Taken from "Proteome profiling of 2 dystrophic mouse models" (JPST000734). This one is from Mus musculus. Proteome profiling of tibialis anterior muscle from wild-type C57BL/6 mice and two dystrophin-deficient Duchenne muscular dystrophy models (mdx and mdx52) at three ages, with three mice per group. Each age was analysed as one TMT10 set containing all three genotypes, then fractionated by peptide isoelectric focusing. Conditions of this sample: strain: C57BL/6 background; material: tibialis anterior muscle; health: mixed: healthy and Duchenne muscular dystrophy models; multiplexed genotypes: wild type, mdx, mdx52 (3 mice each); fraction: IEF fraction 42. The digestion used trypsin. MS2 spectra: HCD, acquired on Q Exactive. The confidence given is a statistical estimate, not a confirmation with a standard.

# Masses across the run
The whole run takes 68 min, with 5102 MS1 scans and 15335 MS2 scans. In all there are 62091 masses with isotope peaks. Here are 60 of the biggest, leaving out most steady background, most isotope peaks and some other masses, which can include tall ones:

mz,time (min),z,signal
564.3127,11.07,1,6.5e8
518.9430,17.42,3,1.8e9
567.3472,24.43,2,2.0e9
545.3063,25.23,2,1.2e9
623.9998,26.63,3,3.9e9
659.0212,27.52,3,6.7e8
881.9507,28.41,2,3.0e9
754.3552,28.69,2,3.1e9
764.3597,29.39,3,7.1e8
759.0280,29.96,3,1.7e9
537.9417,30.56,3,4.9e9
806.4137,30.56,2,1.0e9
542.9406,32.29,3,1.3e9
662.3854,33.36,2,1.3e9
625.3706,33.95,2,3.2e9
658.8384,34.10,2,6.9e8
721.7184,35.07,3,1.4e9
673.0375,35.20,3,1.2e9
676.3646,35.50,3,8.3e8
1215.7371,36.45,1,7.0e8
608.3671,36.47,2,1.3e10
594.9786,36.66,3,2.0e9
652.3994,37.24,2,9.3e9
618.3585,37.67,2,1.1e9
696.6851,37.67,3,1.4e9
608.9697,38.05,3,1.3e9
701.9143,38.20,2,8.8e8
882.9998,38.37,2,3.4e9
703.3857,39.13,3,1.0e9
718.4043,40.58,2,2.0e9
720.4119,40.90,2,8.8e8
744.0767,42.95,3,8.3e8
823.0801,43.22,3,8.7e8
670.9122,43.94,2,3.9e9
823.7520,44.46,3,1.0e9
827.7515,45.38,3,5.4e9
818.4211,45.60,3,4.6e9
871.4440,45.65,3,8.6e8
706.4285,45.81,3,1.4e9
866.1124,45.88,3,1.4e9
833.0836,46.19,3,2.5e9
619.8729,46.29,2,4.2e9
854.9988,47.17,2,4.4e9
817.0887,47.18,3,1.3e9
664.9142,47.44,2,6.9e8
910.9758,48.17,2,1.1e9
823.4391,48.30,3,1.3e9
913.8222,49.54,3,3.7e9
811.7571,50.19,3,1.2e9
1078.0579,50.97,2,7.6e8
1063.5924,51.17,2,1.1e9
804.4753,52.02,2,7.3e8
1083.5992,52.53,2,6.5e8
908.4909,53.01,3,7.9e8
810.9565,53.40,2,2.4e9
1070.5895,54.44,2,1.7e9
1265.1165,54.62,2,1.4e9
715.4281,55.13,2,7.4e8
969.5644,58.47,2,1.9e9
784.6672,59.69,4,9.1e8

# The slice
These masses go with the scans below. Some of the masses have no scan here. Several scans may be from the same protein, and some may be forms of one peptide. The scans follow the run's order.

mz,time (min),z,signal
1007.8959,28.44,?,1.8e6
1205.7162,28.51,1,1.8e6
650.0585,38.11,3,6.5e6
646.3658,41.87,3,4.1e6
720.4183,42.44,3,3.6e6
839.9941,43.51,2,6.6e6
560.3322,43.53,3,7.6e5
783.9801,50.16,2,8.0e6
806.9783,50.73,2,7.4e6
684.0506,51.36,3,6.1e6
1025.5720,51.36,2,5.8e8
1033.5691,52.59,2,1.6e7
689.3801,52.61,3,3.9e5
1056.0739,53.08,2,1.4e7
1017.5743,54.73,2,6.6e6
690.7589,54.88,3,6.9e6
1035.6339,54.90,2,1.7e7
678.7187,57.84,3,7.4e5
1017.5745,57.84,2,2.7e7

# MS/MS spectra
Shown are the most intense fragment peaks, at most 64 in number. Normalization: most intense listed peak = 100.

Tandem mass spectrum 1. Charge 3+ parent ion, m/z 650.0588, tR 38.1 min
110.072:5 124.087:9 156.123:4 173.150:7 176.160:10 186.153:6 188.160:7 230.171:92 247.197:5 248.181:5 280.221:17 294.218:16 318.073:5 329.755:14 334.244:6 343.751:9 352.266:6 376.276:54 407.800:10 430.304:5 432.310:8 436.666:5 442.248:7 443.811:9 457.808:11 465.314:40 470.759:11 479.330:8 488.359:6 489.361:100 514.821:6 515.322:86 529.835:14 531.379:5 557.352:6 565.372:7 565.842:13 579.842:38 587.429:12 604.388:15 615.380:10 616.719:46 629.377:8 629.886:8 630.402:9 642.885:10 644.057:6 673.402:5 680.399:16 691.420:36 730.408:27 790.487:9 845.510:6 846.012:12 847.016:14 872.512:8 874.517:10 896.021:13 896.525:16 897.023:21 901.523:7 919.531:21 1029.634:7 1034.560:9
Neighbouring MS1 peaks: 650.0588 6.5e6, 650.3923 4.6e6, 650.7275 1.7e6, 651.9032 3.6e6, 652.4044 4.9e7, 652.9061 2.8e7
Call: (tmt)-K(tmt)VK(succ)DEVSDLK(tmt)
Match probability: 90%
From: Nebulin (Neb, A0A571BF58)
Annotation: 230.171 cleaved tag, 294.218 b1(2+), 343.751 b2(2+), 376.276 y1, 457.808 b3(2+), 489.361 y2, 515.322 b4(2+), 579.842 b5(2+), 587.429 b1, 604.388 y3, 629.377 b6(2+), 644.057 p-18(3+), 691.420 y4, 730.408 b8(2+), 790.487 y5, 901.523 y6-18, 919.531 y6, 1029.634 b4, 1034.560 y7

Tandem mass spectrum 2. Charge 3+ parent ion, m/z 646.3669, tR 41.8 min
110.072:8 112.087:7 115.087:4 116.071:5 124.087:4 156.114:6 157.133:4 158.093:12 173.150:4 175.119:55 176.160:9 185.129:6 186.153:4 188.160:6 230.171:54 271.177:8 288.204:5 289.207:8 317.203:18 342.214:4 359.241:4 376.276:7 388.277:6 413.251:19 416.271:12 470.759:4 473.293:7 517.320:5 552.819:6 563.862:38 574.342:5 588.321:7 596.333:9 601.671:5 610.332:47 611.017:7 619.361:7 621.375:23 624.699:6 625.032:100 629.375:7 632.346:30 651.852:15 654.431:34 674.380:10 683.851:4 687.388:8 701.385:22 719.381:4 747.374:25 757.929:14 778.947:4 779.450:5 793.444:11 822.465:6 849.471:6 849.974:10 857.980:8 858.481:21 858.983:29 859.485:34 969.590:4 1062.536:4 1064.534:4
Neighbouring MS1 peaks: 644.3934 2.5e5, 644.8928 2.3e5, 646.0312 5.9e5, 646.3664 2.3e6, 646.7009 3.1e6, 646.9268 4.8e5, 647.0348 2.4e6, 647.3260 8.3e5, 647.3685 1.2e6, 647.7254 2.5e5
Call: (tmt)-SVTDDK(tmt)DM(ox)VLALR
Match probability: 99%
From: Nebulin (Neb, A0A571BF58)
Annotation: 112.087 R-17 immonium, 158.093 y1-17, 175.119 y1, 230.171 cleaved tag, 271.177 y2-17, 288.204 y2, 289.207 a1, 317.203 b1, 342.214 y3-17, 359.241 y3, 388.277 a2, 416.271 b2, 517.320 b3, 552.819 b6(2+), 588.321 internal DDK(tmt), 610.332 b7(2+), 625.032 p-64(3+), 632.346 b4, 654.431 y6-64, 683.851 b8(2+), 719.381 a5, 747.374 b5

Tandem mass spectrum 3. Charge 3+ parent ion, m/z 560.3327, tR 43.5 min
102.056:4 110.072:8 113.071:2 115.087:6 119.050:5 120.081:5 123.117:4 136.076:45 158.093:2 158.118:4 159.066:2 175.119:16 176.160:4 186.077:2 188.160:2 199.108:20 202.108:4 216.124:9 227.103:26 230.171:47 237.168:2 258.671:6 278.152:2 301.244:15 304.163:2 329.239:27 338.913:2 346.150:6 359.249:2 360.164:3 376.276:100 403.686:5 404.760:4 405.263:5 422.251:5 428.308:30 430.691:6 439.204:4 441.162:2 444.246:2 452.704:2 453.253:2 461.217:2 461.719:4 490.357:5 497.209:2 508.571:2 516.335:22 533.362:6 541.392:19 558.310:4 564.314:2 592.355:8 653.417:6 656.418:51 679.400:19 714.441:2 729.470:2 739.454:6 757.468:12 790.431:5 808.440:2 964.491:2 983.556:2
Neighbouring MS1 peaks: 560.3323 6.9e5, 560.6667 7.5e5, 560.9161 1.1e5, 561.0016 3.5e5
Call: (tmt)-VVLDTPEYRK(tmt) isolated at M+1
Match probability: 90%
From: Nebulin (Neb, A0A571BF58)
Annotation: 102.056 E immonium, 136.076 Y immonium, 199.108 internal TP, 227.103 internal PE, 230.171 cleaved tag, 301.244 a1, 329.239 b1, 359.249 y1-17, 376.276 y1, 428.308 b2, 541.392 b3, 656.418 b4, 729.470 a5, 739.454 b5-18, 757.468 b5, 983.556 b7

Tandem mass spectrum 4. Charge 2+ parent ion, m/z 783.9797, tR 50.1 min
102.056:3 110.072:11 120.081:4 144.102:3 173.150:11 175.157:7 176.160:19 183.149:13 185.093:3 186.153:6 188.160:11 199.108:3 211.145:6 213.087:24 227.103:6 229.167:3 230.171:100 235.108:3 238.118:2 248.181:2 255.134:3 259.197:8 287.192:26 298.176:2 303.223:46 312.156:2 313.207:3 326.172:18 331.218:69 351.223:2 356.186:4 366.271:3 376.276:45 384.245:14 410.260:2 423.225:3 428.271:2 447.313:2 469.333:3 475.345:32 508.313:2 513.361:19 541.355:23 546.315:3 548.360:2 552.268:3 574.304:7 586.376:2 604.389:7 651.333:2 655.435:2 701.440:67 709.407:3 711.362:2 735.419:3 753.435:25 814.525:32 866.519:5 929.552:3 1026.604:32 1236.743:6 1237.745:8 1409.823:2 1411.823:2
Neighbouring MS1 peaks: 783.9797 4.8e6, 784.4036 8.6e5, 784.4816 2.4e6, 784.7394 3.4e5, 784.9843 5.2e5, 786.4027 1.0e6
Call: (tmt)-TPIPDLPEVK(tmt)
Match probability: 99%
From: Nebulin (Neb, A0A571BF58)
Annotation: 102.056 E immonium, 183.149 internal PI-28, 185.093 internal PD-28, 199.108 internal PE-28, 211.145 internal PI, 213.087 internal PD, 227.103 internal PE, 230.171 cleaved tag, 303.223 a1, 326.172 internal IPD, 331.218 b1, 376.276 y1, 410.260 b2-18, 423.225 internal PIPD, 428.271 b2, 475.345 y2, 513.361 a3, 541.355 b3, 552.268 internal PDLPE, 586.376 y3-18, 604.389 y3, 651.333 internal PDLPEV, 701.440 y4, 735.419 b5-18, 753.435 b5, 814.525 y5, 866.519 b6, 929.552 y6, 1026.604 y7, 1236.743 y9, 1237.745 y9 iso1

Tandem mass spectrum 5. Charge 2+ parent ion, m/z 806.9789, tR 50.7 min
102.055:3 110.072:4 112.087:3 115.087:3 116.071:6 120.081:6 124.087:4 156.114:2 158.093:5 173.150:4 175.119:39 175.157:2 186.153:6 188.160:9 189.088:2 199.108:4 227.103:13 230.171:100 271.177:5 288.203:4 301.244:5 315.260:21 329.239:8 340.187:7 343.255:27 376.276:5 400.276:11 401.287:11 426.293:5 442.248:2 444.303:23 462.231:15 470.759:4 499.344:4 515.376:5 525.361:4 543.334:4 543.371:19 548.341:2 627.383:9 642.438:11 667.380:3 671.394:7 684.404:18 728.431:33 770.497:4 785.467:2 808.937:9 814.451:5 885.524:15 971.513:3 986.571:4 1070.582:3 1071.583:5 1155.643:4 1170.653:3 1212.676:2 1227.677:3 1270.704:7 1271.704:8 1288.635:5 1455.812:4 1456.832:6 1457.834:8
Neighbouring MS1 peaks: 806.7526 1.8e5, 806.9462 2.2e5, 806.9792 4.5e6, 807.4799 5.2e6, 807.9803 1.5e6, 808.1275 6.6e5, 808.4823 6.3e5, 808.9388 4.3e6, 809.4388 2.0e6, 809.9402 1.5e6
Call: (tmt)-ITVVQDTPEILR
Match probability: 99%
From: Nebulin (Neb, A0A571BF58)
Annotation: 102.055 E immonium, 112.087 R-17 immonium, 158.093 y1-17, 175.119 y1, 199.108 internal TP, 227.103 internal PE, 230.171 cleaved tag, 271.177 y2-17, 288.203 y2, 315.260 a1, 340.187 internal PEI, 343.255 b1, 401.287 y3, 426.293 b2-18, 444.303 b2, 515.376 a3, 525.361 b3-18, 543.371 b3, 627.383 y5, 642.438 b4, 728.431 y6, 770.497 b5, 885.524 b6, 971.513 y8, 986.571 b7, 1070.582 y9, 1212.676 b9, 1270.704 y11, 1271.704 y11 iso1

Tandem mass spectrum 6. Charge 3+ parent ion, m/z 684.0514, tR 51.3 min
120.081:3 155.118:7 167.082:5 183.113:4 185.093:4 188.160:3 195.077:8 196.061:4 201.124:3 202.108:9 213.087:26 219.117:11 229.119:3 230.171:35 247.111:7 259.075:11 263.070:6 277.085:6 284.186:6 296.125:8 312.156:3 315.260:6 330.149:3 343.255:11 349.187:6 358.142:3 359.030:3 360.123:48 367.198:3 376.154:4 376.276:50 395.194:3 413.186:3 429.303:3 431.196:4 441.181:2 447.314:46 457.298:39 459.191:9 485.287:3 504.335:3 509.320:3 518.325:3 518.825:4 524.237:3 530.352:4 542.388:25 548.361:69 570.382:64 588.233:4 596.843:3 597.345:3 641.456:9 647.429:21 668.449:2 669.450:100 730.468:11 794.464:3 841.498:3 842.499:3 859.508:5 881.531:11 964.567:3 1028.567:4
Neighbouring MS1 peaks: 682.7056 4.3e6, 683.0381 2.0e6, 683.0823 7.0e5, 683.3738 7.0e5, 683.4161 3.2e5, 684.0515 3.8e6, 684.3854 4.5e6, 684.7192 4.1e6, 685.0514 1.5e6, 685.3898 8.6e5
Call: (tmt)-INIVPDM(ox)VEM(ox)VTAK(tmt)
Match probability: 99%
From: Nebulin (Neb, A0A571BF58)
Annotation: 183.113 internal VT-18, 185.093 internal PD-28, 201.124 internal VT, 213.087 internal PD, 219.117 internal M(ox)V-28, 229.119 internal VE, 230.171 cleaved tag, 247.111 internal M(ox)V, 259.075 internal EM(ox)-18, 263.070 internal DM(ox), 277.085 internal EM(ox), 312.156 internal VPD, 315.260 a1, 343.255 b1, 358.142 internal M(ox)VE-18, 360.123 internal PDM(ox), 376.154 internal M(ox)VE, 376.276 y1, 429.303 a2, 447.314 y2, 457.298 b2, 459.191 internal VPDM(ox), 530.352 y3-18, 542.388 a3, 548.361 y3, 570.382 b3, 588.233 internal PDM(ox)VE, 641.456 a4, 647.429 y4, 669.450 b4, 730.468 y5-64, 794.464 y5, 859.508 y6-64, 881.531 b6, 964.567 b7-64, 1028.567 b7

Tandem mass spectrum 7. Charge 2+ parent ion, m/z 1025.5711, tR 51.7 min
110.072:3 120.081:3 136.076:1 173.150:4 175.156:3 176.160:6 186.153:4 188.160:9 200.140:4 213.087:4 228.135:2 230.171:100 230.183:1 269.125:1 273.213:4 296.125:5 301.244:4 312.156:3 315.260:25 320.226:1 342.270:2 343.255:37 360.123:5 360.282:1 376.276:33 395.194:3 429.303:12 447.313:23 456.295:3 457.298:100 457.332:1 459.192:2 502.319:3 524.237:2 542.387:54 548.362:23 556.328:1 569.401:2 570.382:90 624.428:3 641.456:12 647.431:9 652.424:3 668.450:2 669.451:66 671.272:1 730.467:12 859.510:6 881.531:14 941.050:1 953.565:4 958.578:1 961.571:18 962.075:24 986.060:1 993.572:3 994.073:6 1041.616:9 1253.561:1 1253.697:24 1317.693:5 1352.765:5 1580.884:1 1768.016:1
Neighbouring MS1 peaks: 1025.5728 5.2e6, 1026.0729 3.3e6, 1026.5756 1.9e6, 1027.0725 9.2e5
Same neutral mass as scan 6, in a different charge state and at about the same time. Shared peaks include scan 6's b2, b3, b4, b6, y1, y2, y3 and y4.
Call: (tmt)-INIVPDM(ox)VEM(ox)VTAK(tmt)
Match probability: 99%
From: Nebulin (Neb, A0A571BF58)
Annotation: 200.140 internal NI-28, 213.087 internal PD, 228.135 internal NI, 230.171 cleaved tag, 312.156 internal VPD, 315.260 a1, 343.255 b1, 360.123 internal PDM(ox), 376.276 y1, 429.303 a2, 447.313 y2, 457.298 b2, 459.192 internal VPDM(ox), 542.387 a3, 548.362 y3, 570.382 b3, 641.456 a4, 647.431 y4, 652.424 b4-17, 669.451 b4, 730.467 y5-64, 859.510 y6-64, 881.531 b6, 958.578 y7-64, 993.572 p-64(2+), 994.073 p-64(2+) iso1, 1317.693 y10-64

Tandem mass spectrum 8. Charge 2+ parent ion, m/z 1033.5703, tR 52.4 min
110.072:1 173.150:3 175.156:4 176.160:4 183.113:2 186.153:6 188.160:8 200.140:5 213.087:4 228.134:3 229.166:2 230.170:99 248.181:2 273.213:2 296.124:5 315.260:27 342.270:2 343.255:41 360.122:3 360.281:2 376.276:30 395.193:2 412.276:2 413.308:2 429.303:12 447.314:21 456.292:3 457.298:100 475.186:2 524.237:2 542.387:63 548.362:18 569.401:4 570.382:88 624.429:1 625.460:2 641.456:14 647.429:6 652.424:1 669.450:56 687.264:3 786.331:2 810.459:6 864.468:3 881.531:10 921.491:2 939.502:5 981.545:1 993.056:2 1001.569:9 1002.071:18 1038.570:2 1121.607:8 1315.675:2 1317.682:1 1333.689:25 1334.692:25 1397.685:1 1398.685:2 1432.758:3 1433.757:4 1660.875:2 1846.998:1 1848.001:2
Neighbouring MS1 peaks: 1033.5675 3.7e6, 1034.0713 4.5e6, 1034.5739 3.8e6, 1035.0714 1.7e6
Compared with scan 6, the neutral mass is about 15.99 Da heavier. The peaks in common include scan 6's b2, b3, b4, b6, y1, y2, y3 and y4. Moved by the same mass: scan 6's y5 to 810.459.
Call: (tmt)-INIVPDM(ox)VEM(diox)VTAK(tmt)
Match probability: 90%
From: Nebulin (Neb, A0A571BF58)
Annotation: 200.140 internal NI-28, 213.087 internal PD, 228.134 internal NI, 230.170 cleaved tag, 315.260 a1, 343.255 b1, 360.122 internal PDM(ox), 376.276 y1, 429.303 a2, 447.314 y2, 457.298 b2, 542.387 a3, 548.362 y3, 570.382 b3, 641.456 a4, 647.429 y4, 652.424 b4-17, 669.450 b4, 810.459 y5, 881.531 b6, 921.491 y6-18, 939.502 y6, 1001.569 p-64(2+), 1002.071 p-64(2+) iso1, 1038.570 y7, 1121.607 y8-64, 1333.689 y10-64, 1334.692 y10-64 iso1, 1397.685 y10, 1398.685 y10 iso1, 1432.758 y11-64, 1433.757 y11-64 iso1

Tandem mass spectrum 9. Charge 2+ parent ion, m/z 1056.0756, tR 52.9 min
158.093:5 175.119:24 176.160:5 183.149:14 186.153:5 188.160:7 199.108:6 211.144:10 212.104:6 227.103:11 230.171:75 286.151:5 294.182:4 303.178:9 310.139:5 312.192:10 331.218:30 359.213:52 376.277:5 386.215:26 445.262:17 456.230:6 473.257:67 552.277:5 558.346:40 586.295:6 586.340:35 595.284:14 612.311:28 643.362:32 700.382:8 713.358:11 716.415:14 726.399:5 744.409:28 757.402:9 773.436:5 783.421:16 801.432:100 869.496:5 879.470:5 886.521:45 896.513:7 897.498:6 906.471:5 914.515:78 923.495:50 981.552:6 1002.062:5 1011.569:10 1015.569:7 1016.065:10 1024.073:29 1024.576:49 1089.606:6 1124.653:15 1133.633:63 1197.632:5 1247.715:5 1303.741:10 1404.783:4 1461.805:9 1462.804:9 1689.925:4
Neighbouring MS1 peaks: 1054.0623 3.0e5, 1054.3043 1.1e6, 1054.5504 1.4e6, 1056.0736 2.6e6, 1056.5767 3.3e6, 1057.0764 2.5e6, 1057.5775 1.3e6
Call: (tmt)-ENLGTGIPIPITPEM(ox)QR
Match probability: 99%
From: Nebulin (Neb, A0A571BF58)
Annotation: 158.093 y1-17, 175.119 y1, 183.149 internal IP-28, 199.108 internal TP, 211.144 internal IP, 227.103 internal PE, 230.171 cleaved tag, 286.151 y2-17, 294.182 internal PIT-18, 303.178 y2, 312.192 internal PIT, 331.218 a1, 359.213 b1, 386.215 y3-64, 445.262 a2, 456.230 b2-17, 473.257 b2, 558.346 a3, 586.340 b3, 612.311 y5-64, 643.362 b4, 713.358 y6-64, 716.415 a5, 726.399 b5-18, 744.409 b5, 773.436 a6, 783.421 b6-18, 801.432 b6, 886.521 a7, 896.513 b7-18, 914.515 b7, 923.495 y8-64, 1011.569 b8, 1024.073 p-64(2+), 1024.576 p-64(2+) iso1, 1124.653 b9, 1133.633 y10-64, 1197.632 y10, 1303.741 y12-64, 1404.783 y13-64, 1461.805 y14-64, 1462.804 y14-64 iso1

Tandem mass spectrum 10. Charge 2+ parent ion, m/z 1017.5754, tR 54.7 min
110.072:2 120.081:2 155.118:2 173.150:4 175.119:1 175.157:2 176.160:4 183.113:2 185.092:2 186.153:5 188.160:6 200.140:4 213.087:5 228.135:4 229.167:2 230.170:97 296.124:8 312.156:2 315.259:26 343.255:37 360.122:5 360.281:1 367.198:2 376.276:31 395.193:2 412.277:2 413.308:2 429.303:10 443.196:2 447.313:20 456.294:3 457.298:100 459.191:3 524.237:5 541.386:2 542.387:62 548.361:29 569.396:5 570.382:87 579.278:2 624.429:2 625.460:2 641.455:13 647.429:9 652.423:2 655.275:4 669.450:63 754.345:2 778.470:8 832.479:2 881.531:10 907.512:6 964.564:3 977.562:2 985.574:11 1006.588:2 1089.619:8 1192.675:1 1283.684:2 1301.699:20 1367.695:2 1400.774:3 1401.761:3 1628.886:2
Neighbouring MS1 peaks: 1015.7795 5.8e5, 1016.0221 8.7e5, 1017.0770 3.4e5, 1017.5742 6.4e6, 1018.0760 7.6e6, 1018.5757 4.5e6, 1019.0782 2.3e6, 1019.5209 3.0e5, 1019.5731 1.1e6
Against scan 7, the neutral mass is about 15.99 Da lighter. Shared peaks include scan 7's b2, b3, b4, b6, y1, y2, y3 and y4.
Call: (tmt)-INIVPDM(ox)VEMVTAK(tmt)
Match probability: 99%
From: Nebulin (Neb, A0A571BF58)
Annotation: 185.092 internal PD-28, 200.140 internal NI-28, 213.087 internal PD, 228.135 internal NI, 230.170 cleaved tag, 312.156 internal VPD, 315.259 a1, 343.255 b1, 360.122 internal PDM(ox), 376.276 y1, 429.303 a2, 447.313 y2, 457.298 b2, 459.191 internal VPDM(ox), 542.387 a3, 548.361 y3, 570.382 b3, 641.455 a4, 647.429 y4, 652.423 b4-17, 669.450 b4, 778.470 y5, 881.531 b6, 907.512 y6, 964.564 b7-64, 985.574 p-64(2+), 1006.588 y7, 1089.619 y8-64, 1192.675 b9-64, 1301.699 y10-64, 1400.774 y11-64

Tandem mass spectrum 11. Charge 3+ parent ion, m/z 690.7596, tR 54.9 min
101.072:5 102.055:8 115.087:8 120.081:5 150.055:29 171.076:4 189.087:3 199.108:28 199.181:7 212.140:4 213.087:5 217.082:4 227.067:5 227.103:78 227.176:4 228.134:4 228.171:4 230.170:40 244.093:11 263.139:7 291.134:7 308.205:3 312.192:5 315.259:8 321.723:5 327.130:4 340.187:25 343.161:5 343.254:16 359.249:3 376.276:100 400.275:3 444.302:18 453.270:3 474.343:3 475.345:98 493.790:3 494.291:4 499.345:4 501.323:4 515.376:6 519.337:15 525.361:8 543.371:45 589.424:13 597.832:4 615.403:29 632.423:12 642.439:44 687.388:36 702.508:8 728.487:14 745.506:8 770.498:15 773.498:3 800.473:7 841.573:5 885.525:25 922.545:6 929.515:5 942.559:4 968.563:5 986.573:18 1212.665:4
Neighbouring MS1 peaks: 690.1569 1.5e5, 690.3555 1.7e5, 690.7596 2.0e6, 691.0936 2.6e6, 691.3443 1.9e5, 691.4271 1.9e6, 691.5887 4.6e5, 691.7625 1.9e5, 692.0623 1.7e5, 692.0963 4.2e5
Call: (tmt)-ITVVQDTPEILRVK(tmt) isolated at M+1
Match probability: 90%
From: Nebulin (Neb, A0A571BF58)
Annotation: 101.072 Q immonium, 102.055 E immonium, 189.087 internal DT-28, 199.108 internal TP, 199.181 internal IL-28, 217.082 internal DT, 227.103 internal PE, 227.176 internal IL, 228.134 internal VQ, 230.170 cleaved tag, 244.093 internal QD, 315.259 a1, 340.187 internal PEI, 343.161 internal VQD, 343.254 b1, 359.249 y1-17, 376.276 y1, 444.302 b2, 453.270 internal PEIL, 475.345 y2, 515.376 a3, 525.361 b3-18, 543.371 b3, 642.439 b4, 770.498 b5, 885.525 b6, 968.563 b7-18, 986.573 b7, 1212.665 b9

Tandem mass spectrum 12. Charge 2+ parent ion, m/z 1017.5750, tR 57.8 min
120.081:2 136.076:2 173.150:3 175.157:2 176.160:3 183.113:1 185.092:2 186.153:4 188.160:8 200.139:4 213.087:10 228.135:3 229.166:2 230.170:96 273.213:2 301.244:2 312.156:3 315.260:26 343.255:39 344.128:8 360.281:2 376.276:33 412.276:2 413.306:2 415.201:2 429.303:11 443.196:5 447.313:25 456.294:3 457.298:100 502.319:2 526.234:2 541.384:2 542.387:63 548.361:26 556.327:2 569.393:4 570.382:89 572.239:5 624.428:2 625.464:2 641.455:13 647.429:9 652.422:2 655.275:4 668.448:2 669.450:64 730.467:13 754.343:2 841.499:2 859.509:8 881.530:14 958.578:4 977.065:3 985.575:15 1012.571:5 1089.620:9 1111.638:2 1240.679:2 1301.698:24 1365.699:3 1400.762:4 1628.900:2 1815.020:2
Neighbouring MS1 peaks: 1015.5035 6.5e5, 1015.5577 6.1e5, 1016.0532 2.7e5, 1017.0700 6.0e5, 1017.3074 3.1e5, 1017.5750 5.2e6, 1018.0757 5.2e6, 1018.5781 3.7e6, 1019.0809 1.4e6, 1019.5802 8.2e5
Same precursor as scan 10, but 3 min later. A modification may sit on another residue here, which would move the fragments between the two sites. Recurring here: scan 10's b2, b3, b4, b6, y1, y2, y3 and y4.
Call: (tmt)-INIVPDMVEM(ox)VTAK(tmt)
Match probability: 99%
From: Nebulin (Neb, A0A571BF58)
Annotation: 185.092 internal PD-28, 200.139 internal NI-28, 213.087 internal PD, 228.135 internal NI, 230.170 cleaved tag, 312.156 internal VPD, 315.260 a1, 343.255 b1, 344.128 internal PDM, 376.276 y1, 429.303 a2, 443.196 internal VPDM, 447.313 y2, 457.298 b2, 542.387 a3, 548.361 y3, 570.382 b3, 572.239 internal PDMVE, 641.455 a4, 647.429 y4, 652.422 b4-17, 669.450 b4, 730.467 y5-64, 859.509 y6-64, 881.530 b6, 958.578 y7-64, 985.575 p-64(2+), 1012.571 b7, 1089.620 y8-64, 1111.638 b8, 1240.679 b9, 1301.698 y10-64, 1365.699 y10, 1400.762 y11-64

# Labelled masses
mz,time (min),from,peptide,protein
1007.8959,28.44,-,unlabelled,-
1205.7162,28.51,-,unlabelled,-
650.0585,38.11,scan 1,(tmt)-K(tmt)VK(succ)DEVSDLK(tmt),Neb
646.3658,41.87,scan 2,(tmt)-SVTDDK(tmt)DM(ox)VLALR,Neb
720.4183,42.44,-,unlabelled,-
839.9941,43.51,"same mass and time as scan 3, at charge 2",(tmt)-VVLDTPEYRK(tmt) isolated at M+1,Neb
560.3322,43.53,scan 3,(tmt)-VVLDTPEYRK(tmt) isolated at M+1,Neb
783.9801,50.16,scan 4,(tmt)-TPIPDLPEVK(tmt),Neb
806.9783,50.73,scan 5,(tmt)-ITVVQDTPEILR,Neb
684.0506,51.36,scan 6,(tmt)-INIVPDM(ox)VEM(ox)VTAK(tmt),Neb
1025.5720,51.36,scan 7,(tmt)-INIVPDM(ox)VEM(ox)VTAK(tmt),Neb
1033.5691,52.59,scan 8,(tmt)-INIVPDM(ox)VEM(diox)VTAK(tmt),Neb
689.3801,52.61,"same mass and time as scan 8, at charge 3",(tmt)-INIVPDM(ox)VEM(diox)VTAK(tmt),Neb
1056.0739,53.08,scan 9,(tmt)-ENLGTGIPIPITPEM(ox)QR,Neb
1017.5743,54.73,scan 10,(tmt)-INIVPDM(ox)VEMVTAK(tmt),Neb
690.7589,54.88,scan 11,(tmt)-ITVVQDTPEILRVK(tmt) isolated at M+1,Neb
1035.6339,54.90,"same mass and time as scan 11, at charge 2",(tmt)-ITVVQDTPEILRVK(tmt) isolated at M+1,Neb
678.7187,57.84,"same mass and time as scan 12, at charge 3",(tmt)-INIVPDMVEM(ox)VTAK(tmt),Neb
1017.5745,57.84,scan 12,(tmt)-INIVPDMVEM(ox)VTAK(tmt),Neb

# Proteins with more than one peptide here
- Scans 1, 2, 3, 4, 5, 6, 7, 8, 9, 10, 11 and 12: 8 peptides of Nebulin (Neb, A0A571BF58). These scans cover residues 5513-5526, 5863-5872, 6261-6270, 6354-6366, 6889-6902, 6952-6961 and 7101-7117 of its 7523 residues.